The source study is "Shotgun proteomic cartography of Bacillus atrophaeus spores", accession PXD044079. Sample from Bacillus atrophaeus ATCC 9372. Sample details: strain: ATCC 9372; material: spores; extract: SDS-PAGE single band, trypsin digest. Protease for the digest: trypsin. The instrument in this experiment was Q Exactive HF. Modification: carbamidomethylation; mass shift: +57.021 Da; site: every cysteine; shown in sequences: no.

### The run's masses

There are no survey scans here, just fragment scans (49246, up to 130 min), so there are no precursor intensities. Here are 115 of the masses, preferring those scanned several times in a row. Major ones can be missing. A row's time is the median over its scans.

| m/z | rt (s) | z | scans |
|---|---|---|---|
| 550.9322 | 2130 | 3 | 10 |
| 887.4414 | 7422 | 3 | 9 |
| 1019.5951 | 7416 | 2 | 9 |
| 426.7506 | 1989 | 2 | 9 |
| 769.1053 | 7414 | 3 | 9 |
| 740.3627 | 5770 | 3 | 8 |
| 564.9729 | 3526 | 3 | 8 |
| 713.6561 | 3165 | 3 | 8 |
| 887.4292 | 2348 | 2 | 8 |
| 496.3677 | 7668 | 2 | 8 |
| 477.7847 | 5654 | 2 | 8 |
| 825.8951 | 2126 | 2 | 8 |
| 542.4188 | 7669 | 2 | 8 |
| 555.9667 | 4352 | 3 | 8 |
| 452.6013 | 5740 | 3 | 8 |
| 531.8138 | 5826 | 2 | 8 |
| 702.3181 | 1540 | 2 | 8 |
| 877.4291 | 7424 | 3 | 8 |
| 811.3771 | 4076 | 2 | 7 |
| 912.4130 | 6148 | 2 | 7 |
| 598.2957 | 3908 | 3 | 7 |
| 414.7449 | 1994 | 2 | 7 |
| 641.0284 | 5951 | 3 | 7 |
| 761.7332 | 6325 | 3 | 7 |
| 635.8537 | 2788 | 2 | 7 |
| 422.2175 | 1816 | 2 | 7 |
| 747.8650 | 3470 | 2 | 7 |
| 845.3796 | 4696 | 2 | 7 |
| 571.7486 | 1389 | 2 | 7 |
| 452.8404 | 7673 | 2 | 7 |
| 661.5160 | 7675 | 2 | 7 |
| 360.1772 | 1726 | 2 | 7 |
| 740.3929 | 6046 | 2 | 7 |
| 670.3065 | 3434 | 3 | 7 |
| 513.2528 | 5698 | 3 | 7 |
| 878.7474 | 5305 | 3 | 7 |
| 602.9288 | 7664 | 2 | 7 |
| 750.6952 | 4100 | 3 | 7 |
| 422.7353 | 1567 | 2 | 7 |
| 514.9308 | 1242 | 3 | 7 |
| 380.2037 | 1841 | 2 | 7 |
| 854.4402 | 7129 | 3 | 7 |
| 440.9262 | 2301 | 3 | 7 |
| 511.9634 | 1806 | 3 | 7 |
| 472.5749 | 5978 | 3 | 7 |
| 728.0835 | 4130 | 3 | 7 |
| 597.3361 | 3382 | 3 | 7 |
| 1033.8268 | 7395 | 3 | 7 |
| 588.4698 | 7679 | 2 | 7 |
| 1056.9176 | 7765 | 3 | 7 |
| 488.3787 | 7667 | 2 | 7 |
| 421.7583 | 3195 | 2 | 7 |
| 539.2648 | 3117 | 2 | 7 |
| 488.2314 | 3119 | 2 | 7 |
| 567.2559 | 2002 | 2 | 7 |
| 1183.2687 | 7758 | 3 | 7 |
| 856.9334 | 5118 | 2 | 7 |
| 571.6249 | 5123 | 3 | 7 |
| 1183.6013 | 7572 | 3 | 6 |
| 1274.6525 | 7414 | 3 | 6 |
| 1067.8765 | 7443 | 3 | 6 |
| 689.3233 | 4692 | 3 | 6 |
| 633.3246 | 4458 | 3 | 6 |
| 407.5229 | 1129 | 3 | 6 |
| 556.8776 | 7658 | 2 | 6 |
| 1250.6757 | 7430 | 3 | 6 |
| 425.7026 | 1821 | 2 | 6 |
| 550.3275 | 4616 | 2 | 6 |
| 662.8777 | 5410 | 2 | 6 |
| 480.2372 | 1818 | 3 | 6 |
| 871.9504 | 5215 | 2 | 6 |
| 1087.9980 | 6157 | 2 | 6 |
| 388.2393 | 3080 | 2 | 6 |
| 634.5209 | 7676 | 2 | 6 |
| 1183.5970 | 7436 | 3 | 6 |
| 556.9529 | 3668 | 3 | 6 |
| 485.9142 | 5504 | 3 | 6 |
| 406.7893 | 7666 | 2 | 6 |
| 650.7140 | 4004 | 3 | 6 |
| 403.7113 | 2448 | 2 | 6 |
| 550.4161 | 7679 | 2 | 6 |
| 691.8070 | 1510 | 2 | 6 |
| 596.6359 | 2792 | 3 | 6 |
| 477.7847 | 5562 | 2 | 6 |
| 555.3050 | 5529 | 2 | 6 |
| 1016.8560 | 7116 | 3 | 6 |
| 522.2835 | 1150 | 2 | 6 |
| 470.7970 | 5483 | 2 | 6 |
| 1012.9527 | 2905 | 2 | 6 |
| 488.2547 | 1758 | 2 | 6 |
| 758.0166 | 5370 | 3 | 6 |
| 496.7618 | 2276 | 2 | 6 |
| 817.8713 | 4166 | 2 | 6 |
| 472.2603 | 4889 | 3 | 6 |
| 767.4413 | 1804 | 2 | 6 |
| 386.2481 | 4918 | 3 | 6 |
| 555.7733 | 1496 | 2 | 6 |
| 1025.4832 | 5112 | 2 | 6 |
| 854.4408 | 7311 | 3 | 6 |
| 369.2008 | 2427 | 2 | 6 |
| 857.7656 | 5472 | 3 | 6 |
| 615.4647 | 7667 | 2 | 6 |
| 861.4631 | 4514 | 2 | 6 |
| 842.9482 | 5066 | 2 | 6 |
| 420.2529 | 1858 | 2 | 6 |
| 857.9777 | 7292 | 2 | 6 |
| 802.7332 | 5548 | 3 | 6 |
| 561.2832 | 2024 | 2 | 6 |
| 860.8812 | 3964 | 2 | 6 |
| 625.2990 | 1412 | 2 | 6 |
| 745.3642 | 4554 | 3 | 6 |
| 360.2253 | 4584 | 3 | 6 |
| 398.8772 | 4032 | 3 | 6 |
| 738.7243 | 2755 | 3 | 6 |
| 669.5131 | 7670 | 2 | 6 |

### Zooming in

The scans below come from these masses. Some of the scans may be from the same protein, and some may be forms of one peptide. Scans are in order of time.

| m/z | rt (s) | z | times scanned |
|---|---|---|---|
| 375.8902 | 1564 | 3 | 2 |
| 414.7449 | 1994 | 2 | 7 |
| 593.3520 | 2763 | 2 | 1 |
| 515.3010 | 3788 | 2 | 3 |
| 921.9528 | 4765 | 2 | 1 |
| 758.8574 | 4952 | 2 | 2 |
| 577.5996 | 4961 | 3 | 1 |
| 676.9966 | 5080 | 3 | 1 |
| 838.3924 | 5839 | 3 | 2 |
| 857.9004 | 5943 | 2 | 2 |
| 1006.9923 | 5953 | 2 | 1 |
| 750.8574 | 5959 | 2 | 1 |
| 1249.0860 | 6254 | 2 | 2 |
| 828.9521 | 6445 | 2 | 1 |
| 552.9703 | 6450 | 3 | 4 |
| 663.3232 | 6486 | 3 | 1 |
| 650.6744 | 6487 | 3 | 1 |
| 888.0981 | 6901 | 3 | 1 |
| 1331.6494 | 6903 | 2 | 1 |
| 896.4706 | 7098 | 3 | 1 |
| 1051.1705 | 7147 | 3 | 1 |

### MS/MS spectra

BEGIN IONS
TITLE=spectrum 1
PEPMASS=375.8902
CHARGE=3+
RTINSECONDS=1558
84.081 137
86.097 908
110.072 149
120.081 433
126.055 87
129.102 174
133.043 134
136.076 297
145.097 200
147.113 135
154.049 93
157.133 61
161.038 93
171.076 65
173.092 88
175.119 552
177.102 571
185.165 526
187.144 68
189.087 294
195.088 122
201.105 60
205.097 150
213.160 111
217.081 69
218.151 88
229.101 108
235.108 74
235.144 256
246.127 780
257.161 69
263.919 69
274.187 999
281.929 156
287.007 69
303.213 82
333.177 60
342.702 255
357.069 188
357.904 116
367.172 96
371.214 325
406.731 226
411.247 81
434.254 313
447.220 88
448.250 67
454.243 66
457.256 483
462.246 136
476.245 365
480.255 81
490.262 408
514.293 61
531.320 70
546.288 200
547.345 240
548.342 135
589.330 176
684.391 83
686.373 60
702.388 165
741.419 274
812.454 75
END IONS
Potential peptides:
1. VLTAGHIMKR	99%
Identified fragments: 86.10 [imm. L/I] | 175.12 [y1] | 185.17 [a2] | 457.26 [y8(2+)] | 371.21 [y6(2+)] | 434.25 [y3] | 741.42 [y6] | 342.70 [y5(2+)] | 406.73 [y7(2+)] | 110.07 [imm. H] | 84.08 [imm. K-NH3] | 213.16 [b2] | 367.17 [TAGH internal] | 684.39 [y5] | 303.21 [y2] | 812.45 [y7] | 448.25 [y8-H2O(2+)]

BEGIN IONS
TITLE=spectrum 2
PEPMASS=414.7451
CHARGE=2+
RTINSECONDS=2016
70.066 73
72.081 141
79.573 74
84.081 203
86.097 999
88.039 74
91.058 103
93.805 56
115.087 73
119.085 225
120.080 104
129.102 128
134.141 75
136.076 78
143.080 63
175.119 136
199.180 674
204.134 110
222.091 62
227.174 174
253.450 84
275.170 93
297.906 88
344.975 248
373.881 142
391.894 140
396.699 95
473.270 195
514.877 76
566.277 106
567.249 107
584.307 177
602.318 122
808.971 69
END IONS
Potential peptides:
1. LIEPTAGK	98%
Identified fragments: 86.10 [imm. L/I] | 199.18 [a2] | 84.08 [imm. K-NH3] | 473.27 [y5] | 584.31 [y6-H2O] | 227.17 [b2] | 129.10 [y1-H2O] | 204.13 [y2] | 275.17 [y3] | 70.07 [imm. P]

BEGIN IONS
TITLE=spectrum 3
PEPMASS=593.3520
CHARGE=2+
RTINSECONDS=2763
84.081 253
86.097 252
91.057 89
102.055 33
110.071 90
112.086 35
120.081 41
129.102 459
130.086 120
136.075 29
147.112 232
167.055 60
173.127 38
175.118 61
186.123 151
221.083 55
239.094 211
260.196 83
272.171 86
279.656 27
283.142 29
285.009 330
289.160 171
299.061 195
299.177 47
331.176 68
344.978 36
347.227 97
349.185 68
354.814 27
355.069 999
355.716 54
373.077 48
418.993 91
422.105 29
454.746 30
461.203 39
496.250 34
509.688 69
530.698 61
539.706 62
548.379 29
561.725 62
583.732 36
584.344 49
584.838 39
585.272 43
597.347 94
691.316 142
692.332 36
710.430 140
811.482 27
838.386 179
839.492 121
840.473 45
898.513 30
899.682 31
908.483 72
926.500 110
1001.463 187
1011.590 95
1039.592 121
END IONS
Potential peptides:
1. RQQIAIESLK	98%
Identified fragments: 129.10 [y1-H2O] | 84.08 [imm. K-NH3] | 86.10 [imm. L/I] | 147.11 [y1] | 710.43 [b6] | 1039.59 [b9] | 130.09 [y1-NH3] | 926.50 [b8] | 347.23 [y3] | 1011.59 [y9-H2O] | 597.35 [b5] | 260.20 [y2] | 908.48 [b8-H2O] | 355.72 [b6(2+)] | 584.34 [prec-H2O(2+)] | 299.18 [b5(2+)] | 584.84 [prec-NH3(2+)] | 112.09 [imm. R-NH3] | 102.06 [imm. E] | 898.51 [a8] | 454.75 [b8-H2O(2+)]

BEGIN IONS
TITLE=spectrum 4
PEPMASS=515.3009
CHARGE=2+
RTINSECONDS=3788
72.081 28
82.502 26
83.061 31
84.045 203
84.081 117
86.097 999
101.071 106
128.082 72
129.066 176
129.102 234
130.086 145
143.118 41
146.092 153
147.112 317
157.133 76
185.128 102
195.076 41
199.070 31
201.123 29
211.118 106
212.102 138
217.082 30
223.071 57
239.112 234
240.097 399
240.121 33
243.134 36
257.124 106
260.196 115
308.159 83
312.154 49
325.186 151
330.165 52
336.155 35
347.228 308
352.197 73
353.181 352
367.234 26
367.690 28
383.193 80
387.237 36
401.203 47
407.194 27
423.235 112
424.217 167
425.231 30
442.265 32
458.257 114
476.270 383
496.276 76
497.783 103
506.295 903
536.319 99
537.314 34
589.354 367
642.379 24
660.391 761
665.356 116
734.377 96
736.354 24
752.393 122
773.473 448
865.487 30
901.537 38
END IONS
Relative to scan 3, this peptide measures about 156.10 Da lighter. Shared peaks include scan 3's y1, y2 and y3.
Potential peptides:
1. QQIAIESLK	99%
Identified fragments: 86.10 [imm. L/I] | 506.30 [prec-H2O(2+)] | 660.39 [y6] | 773.47 [y7] | 240.10 [b2-NH3] | 476.27 [y4] | 589.35 [y5] | 353.18 [b3-NH3] | 147.11 [y1] | 347.23 [y3] | 239.11 [b2-H2O] | 129.10 [y1-H2O] | 84.05 [imm. E-H2O] | 424.22 [b4-NH3] | 130.09 [y1-NH3] | 752.39 [b7-H2O] | 84.08 [imm. K-NH3] | 665.36 [b6-H2O] | 260.20 [y2] | 458.26 [y4-H2O] | 423.24 [b4-H2O] | 101.07 [a1] | 257.12 [b2] | 185.13 [IA internal] | 536.32 [b5-H2O] | 157.13 [IA-CO internal] | 352.20 [b3-H2O] | 330.17 [IES internal] | 312.15 [IES-H2O internal] | 401.20 [AIES internal] | 901.54 [y8] | 243.13 [IE internal] | 387.24 [y7(2+)] | 442.27 [y8-H2O(2+)] | 199.07 [ES-H2O internal] | 217.08 [ES internal] | 201.12 [SL internal] | 642.38 [y6-H2O]

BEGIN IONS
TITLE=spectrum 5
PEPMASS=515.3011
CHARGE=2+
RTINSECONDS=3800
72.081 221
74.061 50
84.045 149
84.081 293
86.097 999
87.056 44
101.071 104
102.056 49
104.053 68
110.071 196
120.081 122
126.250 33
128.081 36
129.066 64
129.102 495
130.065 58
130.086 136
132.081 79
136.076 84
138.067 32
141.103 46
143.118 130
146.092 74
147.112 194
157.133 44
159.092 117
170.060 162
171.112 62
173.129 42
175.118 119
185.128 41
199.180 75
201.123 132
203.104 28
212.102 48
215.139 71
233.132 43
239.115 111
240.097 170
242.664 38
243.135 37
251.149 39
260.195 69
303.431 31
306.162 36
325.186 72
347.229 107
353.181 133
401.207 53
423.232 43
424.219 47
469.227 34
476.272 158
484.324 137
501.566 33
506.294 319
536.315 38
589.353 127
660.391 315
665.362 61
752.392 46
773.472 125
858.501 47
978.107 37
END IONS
Same precursor as scan 4 and at about the same time. The peaks in common include scan 4's y1, y2, y3, y4, y5, y6 and y7.
Potential peptides:
1. QQIAIESLK	99%
Identified fragments: 86.10 [imm. L/I] | 129.10 [y1-H2O] | 506.29 [prec-H2O(2+)] | 660.39 [y6] | 84.08 [imm. K-NH3] | 147.11 [y1] | 240.10 [b2-NH3] | 476.27 [y4] | 84.05 [imm. E-H2O] | 130.09 [y1-NH3] | 353.18 [b3-NH3] | 201.12 [SL internal] | 589.35 [y5] | 773.47 [y7] | 239.12 [b2-H2O] | 347.23 [y3] | 101.07 [a1] | 215.14 [IE-CO internal] | 260.20 [y2] | 665.36 [b6-H2O] | 102.06 [imm. E] | 424.22 [b4-NH3] | 752.39 [b7-H2O] | 157.13 [IA-CO internal] | 423.23 [b4-H2O] | 173.13 [SL-CO internal] | 185.13 [IA internal] | 536.32 [b5-H2O] | 243.14 [IE internal]

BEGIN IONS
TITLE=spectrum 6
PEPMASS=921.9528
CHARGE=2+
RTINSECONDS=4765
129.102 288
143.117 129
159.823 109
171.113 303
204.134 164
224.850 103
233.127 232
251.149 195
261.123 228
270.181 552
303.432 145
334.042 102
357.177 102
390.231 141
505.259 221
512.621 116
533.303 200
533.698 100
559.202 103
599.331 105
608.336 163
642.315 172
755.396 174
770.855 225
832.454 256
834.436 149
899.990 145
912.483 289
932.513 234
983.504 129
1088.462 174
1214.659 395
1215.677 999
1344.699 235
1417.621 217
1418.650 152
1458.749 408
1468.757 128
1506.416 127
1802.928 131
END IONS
Potential peptides:
1. KDMQDELLDLHDSVGK	90%
Identified fragments: 129.10 [y1-H2O] | 770.86 [b13(2+)] | 505.26 [y5] | 755.40 [y7] | 642.32 [y6] | 204.13 [y2] | 390.23 [y4] | 983.50 [y9]

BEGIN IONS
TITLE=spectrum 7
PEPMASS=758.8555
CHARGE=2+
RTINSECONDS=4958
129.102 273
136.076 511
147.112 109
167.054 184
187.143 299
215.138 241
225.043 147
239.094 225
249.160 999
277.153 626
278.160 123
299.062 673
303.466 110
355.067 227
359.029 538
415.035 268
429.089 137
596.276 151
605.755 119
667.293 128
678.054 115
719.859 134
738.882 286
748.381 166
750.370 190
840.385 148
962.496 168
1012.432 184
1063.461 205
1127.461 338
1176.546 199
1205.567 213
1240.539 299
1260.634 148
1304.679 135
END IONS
Potential peptides:
1. IYIDGDMITNM[Oxidation]SK	90%
2. IYIDGDM[Oxidation]ITNMSK	10%
Identified fragments, assuming the first: 249.16 [a2] | 277.15 [b2] | 136.08 [imm. Y] | 1127.46 [y10] | 1240.54 [y11] | 129.10 [y1-H2O] | 1063.46 [y10-CH4SO] | 1176.55 [y11-CH4SO] | 1012.43 [y9] | 596.28 [y5] | 840.39 [y7] | 147.11 [y1]

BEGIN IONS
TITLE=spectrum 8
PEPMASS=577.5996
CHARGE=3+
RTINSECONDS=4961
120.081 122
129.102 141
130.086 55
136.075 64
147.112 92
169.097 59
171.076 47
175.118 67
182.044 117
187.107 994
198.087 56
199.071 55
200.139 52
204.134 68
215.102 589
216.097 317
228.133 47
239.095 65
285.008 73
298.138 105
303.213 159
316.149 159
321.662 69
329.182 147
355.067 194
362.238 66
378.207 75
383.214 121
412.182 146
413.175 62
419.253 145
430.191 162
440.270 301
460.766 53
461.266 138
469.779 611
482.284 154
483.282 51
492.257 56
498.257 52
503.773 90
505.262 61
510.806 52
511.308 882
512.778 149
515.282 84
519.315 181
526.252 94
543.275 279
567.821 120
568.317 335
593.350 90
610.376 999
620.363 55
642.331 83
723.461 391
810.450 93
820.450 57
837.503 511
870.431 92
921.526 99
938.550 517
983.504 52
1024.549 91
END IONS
Compared with scan 6, this peptide measures about 112.11 Da lighter. The peaks in common include that scan's y2, y5, y6 and y9.
Potential peptides:
1. DM[Oxidation]QDELLDLHDSVGK	90%
Identified fragments: 187.11 [y2-NH3] | 129.10 [y1-H2O] | 870.43 [y8] | 147.11 [y1] | 642.33 [y6] | 378.21 [y7(2+)] | 321.66 [y6(2+)] | 204.13 [y2] | 505.26 [y5] | 492.26 [y9(2+)] | 130.09 [y1-NH3] | 199.07 [b2-CH4SO] | 983.50 [y9]

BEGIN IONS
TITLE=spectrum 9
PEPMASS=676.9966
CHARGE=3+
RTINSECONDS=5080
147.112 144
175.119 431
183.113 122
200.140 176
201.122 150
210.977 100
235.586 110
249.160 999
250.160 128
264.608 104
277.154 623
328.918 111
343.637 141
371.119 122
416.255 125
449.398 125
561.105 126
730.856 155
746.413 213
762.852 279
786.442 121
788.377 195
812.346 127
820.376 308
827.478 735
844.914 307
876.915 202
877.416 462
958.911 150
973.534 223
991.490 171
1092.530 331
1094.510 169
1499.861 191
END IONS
Potential peptides:
1. IYIDGDM[Oxidation]ITNMSKDQLR	98%
Identified fragments: 249.16 [a2] | 277.15 [b2] | 175.12 [y1] | 1092.53 [y9] | 820.38 [y14(2+)] | 844.91 [y15-CH4SO(2+)] | 762.85 [y13(2+)] | 746.41 [y6] | 876.92 [y15(2+)] | 788.38 [y14-CH4SO(2+)] | 991.49 [y8] | 730.86 [y13-CH4SO(2+)] | 416.26 [y3]

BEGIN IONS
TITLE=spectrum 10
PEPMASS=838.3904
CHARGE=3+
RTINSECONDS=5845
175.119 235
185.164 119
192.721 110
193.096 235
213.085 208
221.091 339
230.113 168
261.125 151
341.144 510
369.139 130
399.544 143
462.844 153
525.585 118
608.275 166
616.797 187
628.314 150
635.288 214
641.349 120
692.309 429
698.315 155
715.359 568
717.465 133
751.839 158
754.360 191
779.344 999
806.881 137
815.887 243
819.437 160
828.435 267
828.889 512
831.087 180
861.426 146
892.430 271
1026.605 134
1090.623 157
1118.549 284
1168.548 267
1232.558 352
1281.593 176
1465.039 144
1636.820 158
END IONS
Potential peptides:
1. LVGLEGYEEQYPDQLSGGM[Oxidation]QQR	90%
Identified fragments: 779.34 [y7] | 341.14 [PDQ internal] | 692.31 [y6] | 1232.56 [y11] | 1118.55 [b10] | 892.43 [y8] | 175.12 [y1] | 635.29 [y5] | 616.80 [y11(2+)] | 1281.59 [b11] | 608.28 [y11-NH3(2+)] | 698.32 [y12(2+)] | 628.31 [y6-CH4SO] | 861.43 [b8] | 185.16 [a2]

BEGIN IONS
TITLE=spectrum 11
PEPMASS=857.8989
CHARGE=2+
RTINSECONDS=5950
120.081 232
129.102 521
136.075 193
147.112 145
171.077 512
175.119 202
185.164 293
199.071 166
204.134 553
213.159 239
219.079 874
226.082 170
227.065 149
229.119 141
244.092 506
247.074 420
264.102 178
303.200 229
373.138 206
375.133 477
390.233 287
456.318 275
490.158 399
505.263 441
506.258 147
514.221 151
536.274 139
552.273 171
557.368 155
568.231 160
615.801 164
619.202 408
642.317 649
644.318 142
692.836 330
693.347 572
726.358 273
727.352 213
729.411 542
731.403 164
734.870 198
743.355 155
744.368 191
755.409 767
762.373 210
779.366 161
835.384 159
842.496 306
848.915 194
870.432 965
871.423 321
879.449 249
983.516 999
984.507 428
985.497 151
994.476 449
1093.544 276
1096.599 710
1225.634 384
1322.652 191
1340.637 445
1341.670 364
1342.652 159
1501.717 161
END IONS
Against scan 8, the neutral mass is about 15.99 Da lighter. Recurring here: that scan's y1, y2, y5, y6, y8 and y9.
Potential peptides:
1. DMQDELLDLHDSVGK	99%
Identified fragments: 983.52 [y9] | 870.43 [y8] | 219.08 [a2] | 755.41 [y7] | 1096.60 [y10] | 642.32 [y6] | 204.13 [y2] | 129.10 [y1-H2O] | 244.09 [QD internal] | 375.13 [b3] | 505.26 [y5] | 247.07 [b2] | 619.20 [b5] | 490.16 [b4] | 1225.63 [y11] | 390.23 [y4] | 726.36 [y13-NH3(2+)] | 303.20 [y3] | 734.87 [y13(2+)] | 1322.65 [y12-H2O] | 147.11 [y1] | 229.12 [LD internal]

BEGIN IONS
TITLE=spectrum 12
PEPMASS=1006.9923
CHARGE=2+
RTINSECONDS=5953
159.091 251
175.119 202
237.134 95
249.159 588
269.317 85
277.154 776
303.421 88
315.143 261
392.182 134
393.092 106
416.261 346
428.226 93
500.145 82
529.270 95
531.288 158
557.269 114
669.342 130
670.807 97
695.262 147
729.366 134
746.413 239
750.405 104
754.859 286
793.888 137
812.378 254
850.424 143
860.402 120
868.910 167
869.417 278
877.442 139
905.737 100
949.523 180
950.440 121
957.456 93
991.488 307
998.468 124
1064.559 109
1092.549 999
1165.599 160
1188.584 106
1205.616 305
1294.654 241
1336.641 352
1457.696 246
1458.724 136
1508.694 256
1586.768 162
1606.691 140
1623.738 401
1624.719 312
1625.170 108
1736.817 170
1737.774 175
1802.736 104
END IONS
Compared with scan 9, this peptide measures about 16.00 Da lighter. Shared peaks include scan 9's b2, y1, y3, y6, y8 and y9. Moved by the same mass, divided by the ion's charge: scan 9's y13(2+) to 754.86, y14(2+) to 812.38, y15(2+) to 868.91.
Potential peptides:
1. IYIDGDMITNMSKDQLR	99%
Identified fragments: 1092.55 [y9] | 277.15 [b2] | 249.16 [a2] | 1623.74 [y14] | 1336.64 [y11] | 416.26 [y3] | 991.49 [y8] | 1205.62 [y10] | 754.86 [y13(2+)] | 869.42 [y15(2+) M+1] | 1508.69 [y13] | 812.38 [y14(2+)] | 746.41 [y6] | 175.12 [y1] | 1736.82 [y15] | 868.91 [y15(2+)] | 531.29 [y4] | 1606.69 [y14-NH3] | 877.44 [y7] | 392.18 [YID internal] | 998.47 [prec-NH3(2+)] | 950.44 [y16(2+)] | 860.40 [y15-NH3(2+)] | 1188.58 [y10-NH3]
Likely co-fragmented peptide: GAWLEYETDAKDVVYVR (2+), giving 315.14 [b3] | 428.23 [b4] | 557.27 [b5] | 750.41 [y6] | 1294.65 [y11] | 1586.77 [y13]

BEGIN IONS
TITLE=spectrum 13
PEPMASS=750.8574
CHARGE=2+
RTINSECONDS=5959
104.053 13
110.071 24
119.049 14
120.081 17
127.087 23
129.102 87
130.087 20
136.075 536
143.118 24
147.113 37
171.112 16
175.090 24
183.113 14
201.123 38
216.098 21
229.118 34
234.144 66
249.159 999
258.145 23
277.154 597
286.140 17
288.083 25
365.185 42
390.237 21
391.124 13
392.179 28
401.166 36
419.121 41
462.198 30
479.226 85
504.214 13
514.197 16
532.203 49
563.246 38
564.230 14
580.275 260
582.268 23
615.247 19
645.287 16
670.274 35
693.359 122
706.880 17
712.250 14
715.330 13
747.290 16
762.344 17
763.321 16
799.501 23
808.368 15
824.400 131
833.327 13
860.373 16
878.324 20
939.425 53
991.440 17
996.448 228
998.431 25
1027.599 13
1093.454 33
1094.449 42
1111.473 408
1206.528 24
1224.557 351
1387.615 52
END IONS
Compared with scan 7, this peptide measures about 16.00 Da lighter. The peaks in common include that scan's b2 and y1. Shifted by that mass: scan 7's y5 to 580.28, y7 to 824.40, y9 to 996.45, y10 to 1111.47, y11 to 1224.56.
Potential peptides:
1. IYIDGDMITNMSK	99%
Identified fragments: 249.16 [a2] | 277.15 [b2] | 136.08 [imm. Y] | 1111.47 [y10] | 1224.56 [y11] | 580.28 [y5] | 996.45 [y9] | 824.40 [y7] | 693.36 [y6] | 129.10 [y1-H2O] | 479.23 [y4] | 234.14 [y2] | 939.43 [y8] | 1387.62 [y12] | 1094.45 [y10-NH3] | 365.19 [y3] | 419.12 [DGDM internal] | 201.12 [ID-CO internal] | 563.25 [y5-NH3] | 147.11 [y1] | 401.17 [IDGD internal] | 229.12 [ID internal] | 1093.45 [y10-H2O] | 462.20 [y4-NH3] | 392.18 [YID internal] | 288.08 [DGD internal] | 216.10 [TN internal] | 390.24 [b3] | 130.09 [y1-NH3] | 286.14 [IDG internal] | 104.05 [imm. M]

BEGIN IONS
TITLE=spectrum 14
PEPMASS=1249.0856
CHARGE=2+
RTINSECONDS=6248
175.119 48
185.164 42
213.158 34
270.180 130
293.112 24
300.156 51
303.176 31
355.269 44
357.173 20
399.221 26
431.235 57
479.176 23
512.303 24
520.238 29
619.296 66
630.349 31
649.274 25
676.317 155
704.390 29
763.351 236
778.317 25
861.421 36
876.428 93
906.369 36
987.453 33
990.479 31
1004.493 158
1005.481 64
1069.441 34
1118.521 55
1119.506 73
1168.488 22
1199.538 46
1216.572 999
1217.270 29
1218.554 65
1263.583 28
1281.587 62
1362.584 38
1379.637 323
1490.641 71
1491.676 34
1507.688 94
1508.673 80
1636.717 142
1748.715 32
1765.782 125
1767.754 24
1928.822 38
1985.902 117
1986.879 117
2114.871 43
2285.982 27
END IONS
Against scan 10, the neutral mass is about 15.99 Da lighter. The peaks in common include scan 10's b8, b11 and y1. Shifted by that mass: scan 10's y5 to 619.30, y6 to 676.32, y7 to 763.35, y8 to 876.43, y11 to 1216.57.
Potential peptides:
1. LVGLEGYEEQYPDQLSGGMQQR	99%
Identified fragments: 1216.57 [y11] | 1379.64 [y12] | 763.35 [y7] | 1004.49 [y9] | 676.32 [y6] | 1636.72 [y14] | 270.18 [b3] | 1765.78 [y15] | 1985.90 [y17] | 1507.69 [y13] | 876.43 [y8] | 1119.51 [y10] | 1490.64 [y13-NH3] | 619.30 [y5] | 1281.59 [b11] | 431.24 [y3] | 1118.52 [b10] | 300.16 [GLE internal] | 175.12 [y1] | 1199.54 [y11-NH3] | 2114.87 [y18] | 185.16 [a2] | 1362.58 [y12-NH3] | 1928.82 [y16] | 861.42 [b8] | 213.16 [b2] | 987.45 [y9-NH3] | 990.48 [b9] | 303.18 [y2] | 1263.58 [b11-H2O] | 399.22 [VGLE internal] | 293.11 [YE internal] | 512.30 [b5] | 479.18 [EGYE internal] | 357.17 [DQL internal]

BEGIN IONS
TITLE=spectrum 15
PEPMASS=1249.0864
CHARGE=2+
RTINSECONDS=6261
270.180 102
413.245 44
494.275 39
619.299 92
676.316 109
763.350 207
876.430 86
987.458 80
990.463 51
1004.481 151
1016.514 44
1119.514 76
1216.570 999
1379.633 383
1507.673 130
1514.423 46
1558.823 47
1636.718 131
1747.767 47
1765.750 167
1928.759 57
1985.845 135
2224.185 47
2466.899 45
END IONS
Same precursor as scan 14 and at about the same time. Recurring here: that scan's y8, y9, y10, y11, y12, y13, y14 and y15.
Potential peptides:
1. LVGLEGYEEQYPDQLSGGMQQR	99%
Identified fragments: 1216.57 [y11] | 1379.63 [y12] | 763.35 [y7] | 1765.75 [y15] | 1004.48 [y9] | 1985.85 [y17] | 1636.72 [y14] | 1507.67 [y13] | 676.32 [y6] | 270.18 [b3] | 619.30 [y5] | 876.43 [y8] | 987.46 [y9-NH3] | 1119.51 [y10] | 990.46 [b9] | 1747.77 [y15-H2O]

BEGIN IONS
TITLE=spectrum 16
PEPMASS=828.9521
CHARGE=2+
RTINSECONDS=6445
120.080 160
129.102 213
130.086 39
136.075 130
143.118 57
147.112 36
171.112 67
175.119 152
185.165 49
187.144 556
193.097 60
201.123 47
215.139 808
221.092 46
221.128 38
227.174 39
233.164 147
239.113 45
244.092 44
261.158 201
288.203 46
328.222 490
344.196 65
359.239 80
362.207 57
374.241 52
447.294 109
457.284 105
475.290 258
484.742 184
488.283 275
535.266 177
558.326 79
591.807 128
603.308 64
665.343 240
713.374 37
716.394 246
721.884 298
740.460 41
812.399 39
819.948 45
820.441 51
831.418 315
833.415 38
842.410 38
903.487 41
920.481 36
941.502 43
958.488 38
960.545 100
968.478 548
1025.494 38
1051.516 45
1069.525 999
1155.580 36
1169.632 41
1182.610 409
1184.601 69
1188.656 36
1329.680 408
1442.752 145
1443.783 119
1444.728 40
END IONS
Potential peptides:
1. TIIFITHDLDEALR	99%
Identified fragments: 1069.53 [y9] | 215.14 [b2] | 187.14 [a2] | 968.48 [y8] | 328.22 [b3] | 1182.61 [y10] | 1329.68 [y11] | 831.42 [y7] | 721.88 [y12(2+)] | 488.28 [y4] | 475.29 [b4] | 716.39 [y6] | 665.34 [y11(2+)] | 261.16 [IF internal] | 484.74 [y8(2+)] | 535.27 [y9(2+)] | 120.08 [imm. F] | 175.12 [y1] | 233.16 [IF-CO internal] | 1442.75 [y12] | 591.81 [y10(2+)] | 447.29 [a4] | 457.28 [b4-H2O] | 359.24 [y3] | 344.20 [FIT-H2O internal] | 603.31 [y5] | 362.21 [FIT internal] | 374.24 [IIF internal] | 820.44 [prec-NH3(2+)] | 288.20 [y2] | 1051.52 [y9-H2O] | 239.11 [TH internal] | 819.95 [prec-H2O(2+)] | 941.50 [b8] | 227.17 [II internal] | 713.37 [y12-NH3(2+)]

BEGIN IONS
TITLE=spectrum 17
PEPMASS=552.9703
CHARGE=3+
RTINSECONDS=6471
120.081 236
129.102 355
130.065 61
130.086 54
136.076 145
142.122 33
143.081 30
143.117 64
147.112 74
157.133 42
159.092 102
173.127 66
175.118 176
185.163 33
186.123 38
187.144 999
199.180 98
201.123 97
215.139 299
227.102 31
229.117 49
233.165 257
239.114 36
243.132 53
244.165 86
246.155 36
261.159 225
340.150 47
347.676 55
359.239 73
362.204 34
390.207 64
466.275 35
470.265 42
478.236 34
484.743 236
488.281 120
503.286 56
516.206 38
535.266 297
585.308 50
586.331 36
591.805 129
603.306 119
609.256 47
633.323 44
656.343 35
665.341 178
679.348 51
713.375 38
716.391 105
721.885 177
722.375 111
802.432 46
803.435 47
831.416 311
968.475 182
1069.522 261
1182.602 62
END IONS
Same neutral mass as scan 16, at another charge and at about the same time. The peaks in common include scan 16's y8, y8(2+), y9, y9(2+), y10, y10(2+), y11(2+) and y12(2+).
Potential peptides:
1. TIIFITHDLDEALR	99%
Identified fragments: 187.14 [a2] | 831.42 [y7] | 215.14 [b2] | 535.27 [y9(2+)] | 1069.52 [y9] | 233.17 [IF-CO internal] | 120.08 [imm. F] | 484.74 [y8(2+)] | 261.16 [IF internal] | 968.48 [y8] | 665.34 [y11(2+)] | 721.89 [y12(2+)] | 175.12 [y1] | 591.81 [y10(2+)] | 488.28 [y4] | 603.31 [y5] | 716.39 [y6] | 201.12 [DL-CO internal] | 359.24 [y3] | 1182.60 [y10] | 585.31 [b10(2+)] | 229.12 [DL internal] | 470.27 [y4-H2O] | 713.38 [y12-NH3(2+)] | 239.11 [TH internal] | 362.20 [FIT internal]

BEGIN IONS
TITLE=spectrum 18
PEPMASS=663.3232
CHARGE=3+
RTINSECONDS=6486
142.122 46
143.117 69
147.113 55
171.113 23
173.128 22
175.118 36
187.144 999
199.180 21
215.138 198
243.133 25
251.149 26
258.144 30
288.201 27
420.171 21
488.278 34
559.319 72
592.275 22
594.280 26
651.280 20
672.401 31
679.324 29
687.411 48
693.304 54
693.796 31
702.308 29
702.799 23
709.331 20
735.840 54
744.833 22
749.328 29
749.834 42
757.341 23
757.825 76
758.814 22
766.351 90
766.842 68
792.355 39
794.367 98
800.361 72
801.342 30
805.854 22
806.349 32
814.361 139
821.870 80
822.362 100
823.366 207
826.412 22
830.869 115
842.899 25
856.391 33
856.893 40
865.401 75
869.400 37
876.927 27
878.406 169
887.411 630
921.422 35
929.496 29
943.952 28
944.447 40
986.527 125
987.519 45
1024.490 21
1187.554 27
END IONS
Potential peptides:
1. TILENTEYGLELQGIEK with a calcium ion in place of two protons (+37.947 Da) (unlocalised)	90%
Identified fragments: 187.14 [a2] | 887.41 [y15(2+)] | 215.14 [b2] | 878.41 [y15-H2O(2+)] | 830.87 [y14(2+)] | 822.36 [y14-NH3(2+)] | 766.35 [y13(2+)] | 821.87 [y14-H2O(2+)] | 757.83 [y13-NH3(2+)] | 143.12 [GL-CO internal] | 147.11 [y1] | 687.41 [y6] | 944.45 [y16(2+) M+1] | 258.14 [y2-H2O] | 943.95 [y16(2+)] | 1187.55 [y10] | 594.28 [y10(2+)] | 243.13 [LE internal] | 757.34 [y13-H2O(2+)] | 171.11 [GL internal] | 1024.49 [y9] | 709.33 [y12(2+)]

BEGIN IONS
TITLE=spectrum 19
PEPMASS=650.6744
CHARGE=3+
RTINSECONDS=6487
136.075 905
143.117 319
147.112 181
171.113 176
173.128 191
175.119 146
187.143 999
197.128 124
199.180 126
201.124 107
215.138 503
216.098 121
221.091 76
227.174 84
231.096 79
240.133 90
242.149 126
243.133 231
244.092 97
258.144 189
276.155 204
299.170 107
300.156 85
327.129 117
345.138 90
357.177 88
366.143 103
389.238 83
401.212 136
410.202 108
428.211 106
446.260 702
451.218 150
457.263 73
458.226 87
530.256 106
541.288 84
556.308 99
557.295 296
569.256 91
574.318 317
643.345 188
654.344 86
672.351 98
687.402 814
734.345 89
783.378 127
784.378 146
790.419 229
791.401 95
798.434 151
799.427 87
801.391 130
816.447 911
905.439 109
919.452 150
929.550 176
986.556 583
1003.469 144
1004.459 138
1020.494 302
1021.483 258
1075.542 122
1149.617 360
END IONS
Against scan 18, this peptide measures about 37.95 Da lighter. Shared peaks include that scan's b2, y1 and y6. Shifted by that mass: scan 18's y9 to 986.56, y10 to 1149.62.
Potential peptides:
1. TILENTEYGLELQGIEK	99%
Identified fragments: 187.14 [a2] | 816.45 [y7] | 136.08 [imm. Y] | 687.40 [y6] | 446.26 [y4] | 986.56 [y9] | 215.14 [b2] | 1149.62 [y10] | 143.12 [GL-CO internal] | 574.32 [y5] | 557.30 [y5-NH3] | 1021.48 [b9] | 243.13 [LE internal] | 276.16 [y2] | 258.14 [y2-H2O] | 147.11 [y1] | 171.11 [GL internal] | 798.43 [y7-H2O] | 784.38 [b7-NH3] | 1003.47 [b9-H2O] | 1004.46 [b9-NH3] | 801.39 [b7] | 783.38 [b7-H2O] | 242.15 [LQ internal] | 199.18 [IL-CO internal] | 197.13 [b2-H2O] | 216.10 [NT internal] | 327.13 [ENT-H2O internal] | 299.17 [LQG internal] | 428.21 [ELQG internal] | 556.31 [y5-H2O] | 672.35 [b6] | 244.09 [EN internal] | 345.14 [ENT internal] | 357.18 [LEN internal] | 458.23 [LENT internal] | 799.43 [y7-NH3] | 654.34 [b6-H2O] | 300.16 [GLE internal] | 227.17 [IL internal] | 389.24 [y3] | 231.10 [TE internal] | 221.09 [YG internal] | 457.26 [b4]

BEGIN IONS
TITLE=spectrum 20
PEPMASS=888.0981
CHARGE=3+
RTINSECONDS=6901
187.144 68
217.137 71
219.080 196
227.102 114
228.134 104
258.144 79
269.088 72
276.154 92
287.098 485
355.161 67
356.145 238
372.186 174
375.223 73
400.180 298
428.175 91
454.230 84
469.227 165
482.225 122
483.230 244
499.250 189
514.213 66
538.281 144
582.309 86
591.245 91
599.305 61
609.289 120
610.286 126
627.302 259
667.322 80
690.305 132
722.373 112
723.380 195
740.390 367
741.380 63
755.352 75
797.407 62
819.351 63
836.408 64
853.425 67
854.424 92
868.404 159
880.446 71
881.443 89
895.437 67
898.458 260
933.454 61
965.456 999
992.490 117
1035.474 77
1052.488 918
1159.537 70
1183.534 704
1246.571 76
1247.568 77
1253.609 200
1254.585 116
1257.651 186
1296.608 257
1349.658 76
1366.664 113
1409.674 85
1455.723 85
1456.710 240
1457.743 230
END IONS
Potential peptides:
1. DGNIVQIGTPEEILMSPSNEYVEK	99%
Identified fragments: 965.46 [y8] | 1052.49 [y9] | 1183.53 [y10] | 287.10 [b3] | 740.39 [b7] | 400.18 [b4] | 898.46 [b9] | 627.30 [b6] | 1296.61 [y11] | 483.23 [y8(2+)] | 356.15 [PEE internal] | 1253.61 [b12] | 219.08 [MS internal] | 723.38 [b7-NH3] | 499.25 [b5] | 372.19 [a4] | 469.23 [PEEI internal] | 868.40 [y7] | 538.28 [y4] | 690.31 [PSNEYV internal] | 610.29 [b6-NH3] | 482.23 [b5-NH3] | 609.29 [b6-H2O] | 227.10 [PE internal] | 1366.66 [b13] | 722.37 [b7-H2O] | 228.13 [NI internal] | 276.15 [y2] | 428.18 [PSNE internal] | 881.44 [b9-NH3] | 582.31 [PEEIL internal] | 1409.67 [y12] | 667.32 [y5] | 258.14 [y2-H2O] | 1035.47 [y9-NH3] | 1349.66 [b13-NH3] | 375.22 [y3] | 269.09 [b3-H2O] | 880.45 [b9-H2O] | 797.41 [b8] | 933.45 [y16(2+)]

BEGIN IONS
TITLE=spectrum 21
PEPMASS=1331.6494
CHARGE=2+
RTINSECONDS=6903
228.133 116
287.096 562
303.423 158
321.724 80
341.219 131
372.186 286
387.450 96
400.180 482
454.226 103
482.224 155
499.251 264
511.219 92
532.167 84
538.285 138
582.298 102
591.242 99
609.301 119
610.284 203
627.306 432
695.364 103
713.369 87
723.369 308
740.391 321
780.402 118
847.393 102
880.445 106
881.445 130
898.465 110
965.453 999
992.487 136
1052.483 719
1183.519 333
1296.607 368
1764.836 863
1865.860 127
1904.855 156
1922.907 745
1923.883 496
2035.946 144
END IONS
Same neutral mass as scan 20, in a different charge state and at about the same time. Shared peaks include that scan's b6, b7, b9, y4, y8, y9, y10 and y11.
Potential peptides:
1. DGNIVQIGTPEEILMSPSNEYVEK	99%
Identified fragments: 965.45 [y8] | 1764.84 [y15] | 1922.91 [y17] | 1052.48 [y9] | 287.10 [b3] | 400.18 [b4] | 627.31 [b6] | 1296.61 [y11] | 1183.52 [y10] | 740.39 [b7] | 723.37 [b7-NH3] | 372.19 [a4] | 499.25 [b5] | 610.28 [b6-NH3] | 482.22 [b5-NH3] | 538.29 [y4] | 341.22 [IVQ internal] | 881.45 [b9-NH3] | 1865.86 [y16] | 609.30 [b6-H2O] | 228.13 [NI internal] | 898.47 [b9] | 880.45 [b9-H2O] | 591.24 [PSNEY internal]

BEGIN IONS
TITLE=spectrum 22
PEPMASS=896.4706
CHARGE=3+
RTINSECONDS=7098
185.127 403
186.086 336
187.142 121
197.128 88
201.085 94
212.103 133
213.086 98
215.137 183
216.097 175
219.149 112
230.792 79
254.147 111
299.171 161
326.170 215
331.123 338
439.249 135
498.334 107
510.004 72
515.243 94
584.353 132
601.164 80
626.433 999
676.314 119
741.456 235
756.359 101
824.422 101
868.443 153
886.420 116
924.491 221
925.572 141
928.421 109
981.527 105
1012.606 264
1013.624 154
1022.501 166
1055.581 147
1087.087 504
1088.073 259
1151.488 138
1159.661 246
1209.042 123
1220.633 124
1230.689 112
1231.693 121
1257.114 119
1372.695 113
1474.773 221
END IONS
Potential peptides:
1. ALTNDPDILLM[Oxidation]DEAFSALDPLIRK	90%
Identified fragments: 626.43 [y5] | 1087.09 [y19(2+)] | 185.13 [b2] | 331.12 [TND internal] | 1012.61 [y9] | 1159.66 [y10] | 741.46 [y6] | 924.49 [y16(2+)] | 1474.77 [y13] | 326.17 [PDI internal] | 925.57 [y8] | 439.25 [PDIL internal] | 1231.69 [y11 M+1] | 1230.69 [y11] | 515.24 [b5]

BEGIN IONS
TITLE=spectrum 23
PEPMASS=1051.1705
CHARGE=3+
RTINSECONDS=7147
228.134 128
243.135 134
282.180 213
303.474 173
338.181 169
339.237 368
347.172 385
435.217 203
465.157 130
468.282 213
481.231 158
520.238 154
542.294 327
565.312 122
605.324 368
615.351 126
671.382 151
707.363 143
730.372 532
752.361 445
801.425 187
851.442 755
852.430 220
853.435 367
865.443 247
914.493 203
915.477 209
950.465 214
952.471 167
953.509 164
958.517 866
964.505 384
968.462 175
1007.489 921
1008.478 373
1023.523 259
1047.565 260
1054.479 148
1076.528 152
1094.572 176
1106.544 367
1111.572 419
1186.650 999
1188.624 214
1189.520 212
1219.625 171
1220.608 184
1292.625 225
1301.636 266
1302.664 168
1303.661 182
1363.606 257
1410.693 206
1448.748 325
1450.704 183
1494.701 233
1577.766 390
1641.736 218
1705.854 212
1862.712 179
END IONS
Potential peptides:
1. ATGSTVGVNQADFDVYDGEIFVIM[Oxidation]GLSGSGK selected as M+1	60%
Identified fragments: 752.36 [y8] | 1111.57 [y11] | 964.51 [y10] | 605.32 [y7] | 1363.61 [b14] | 865.44 [y9] | 435.22 [y5] | 1094.57 [y11-NH3] | 968.46 [b11-H2O]

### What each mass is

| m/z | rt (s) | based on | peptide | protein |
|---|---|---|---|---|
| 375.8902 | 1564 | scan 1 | VLTAGHIMKR | Quaternary amine transport ATP-binding protein (A0ABM5M468) |
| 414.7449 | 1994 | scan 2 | LIEPTAGK | Quaternary amine transport ATP-binding protein (A0ABM5M468) |
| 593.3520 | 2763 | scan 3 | RQQIAIESLK | Quaternary amine transport ATP-binding protein (A0ABM5M468) |
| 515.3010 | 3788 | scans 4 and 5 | QQIAIESLK | Quaternary amine transport ATP-binding protein (A0ABM5M468) |
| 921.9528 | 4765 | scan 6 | KDMQDELLDLHDSVGK | Quaternary amine transport ATP-binding protein (A0ABM5M468) |
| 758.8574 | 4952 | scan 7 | IYIDGDMITNM[Oxidation]SK (site uncertain) | Quaternary amine transport ATP-binding protein (A0ABM5M468) |
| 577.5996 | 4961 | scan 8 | DM[Oxidation]QDELLDLHDSVGK | Quaternary amine transport ATP-binding protein (A0ABM5M468) |
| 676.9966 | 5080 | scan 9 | IYIDGDM[Oxidation]ITNMSKDQLR | Quaternary amine transport ATP-binding protein (A0ABM5M468) |
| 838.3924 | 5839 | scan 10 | LVGLEGYEEQYPDQLSGGM[Oxidation]QQR | Quaternary amine transport ATP-binding protein (A0ABM5M468) |
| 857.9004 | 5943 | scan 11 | DMQDELLDLHDSVGK | Quaternary amine transport ATP-binding protein (A0ABM5M468) |
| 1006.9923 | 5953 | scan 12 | IYIDGDMITNMSKDQLR | Quaternary amine transport ATP-binding protein (A0ABM5M468) |
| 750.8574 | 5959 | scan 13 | IYIDGDMITNMSK | Quaternary amine transport ATP-binding protein (A0ABM5M468) |
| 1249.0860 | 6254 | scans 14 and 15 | LVGLEGYEEQYPDQLSGGMQQR | Quaternary amine transport ATP-binding protein (A0ABM5M468) |
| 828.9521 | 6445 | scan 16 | TIIFITHDLDEALR | Quaternary amine transport ATP-binding protein (A0ABM5M468) |
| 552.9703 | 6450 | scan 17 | TIIFITHDLDEALR | Quaternary amine transport ATP-binding protein (A0ABM5M468) |
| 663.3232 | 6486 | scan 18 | TILENTEYGLELQGIEK and a calcium ion in place of two protons (+37.947 Da), position not fixed by the fragments | Quaternary amine transport ATP-binding protein (A0ABM5M468) |
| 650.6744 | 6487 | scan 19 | TILENTEYGLELQGIEK | Quaternary amine transport ATP-binding protein (A0ABM5M468) |
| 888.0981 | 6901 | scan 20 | DGNIVQIGTPEEILMSPSNEYVEK | Quaternary amine transport ATP-binding protein (A0ABM5M468) |
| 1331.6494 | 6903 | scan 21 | DGNIVQIGTPEEILMSPSNEYVEK | Quaternary amine transport ATP-binding protein (A0ABM5M468) |
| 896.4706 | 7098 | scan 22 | ALTNDPDILLM[Oxidation]DEAFSALDPLIRK | Quaternary amine transport ATP-binding protein (A0ABM5M468) |
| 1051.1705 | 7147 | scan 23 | ATGSTVGVNQADFDVYDGEIFVIM[Oxidation]GLSGSGK selected as M+1 (uncertain) | Quaternary amine transport ATP-binding protein (A0ABM5M468), if the peptide is right |

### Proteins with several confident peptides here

- Scans 1, 2, 3, 4, 5, 6, 7, 8, 9, 10, 11, 12, 13, 14, 15, 16, 17, 18, 19, 20, 21 and 22: 13 peptides of Quaternary amine transport ATP-binding protein (BATR1942_20135, A0ABM5M468). These scans cover residues 82-106, 127-143, 146-177, 183-235, 245-268 and 278-287 of its 418 residues. Scan 23 may belong here too.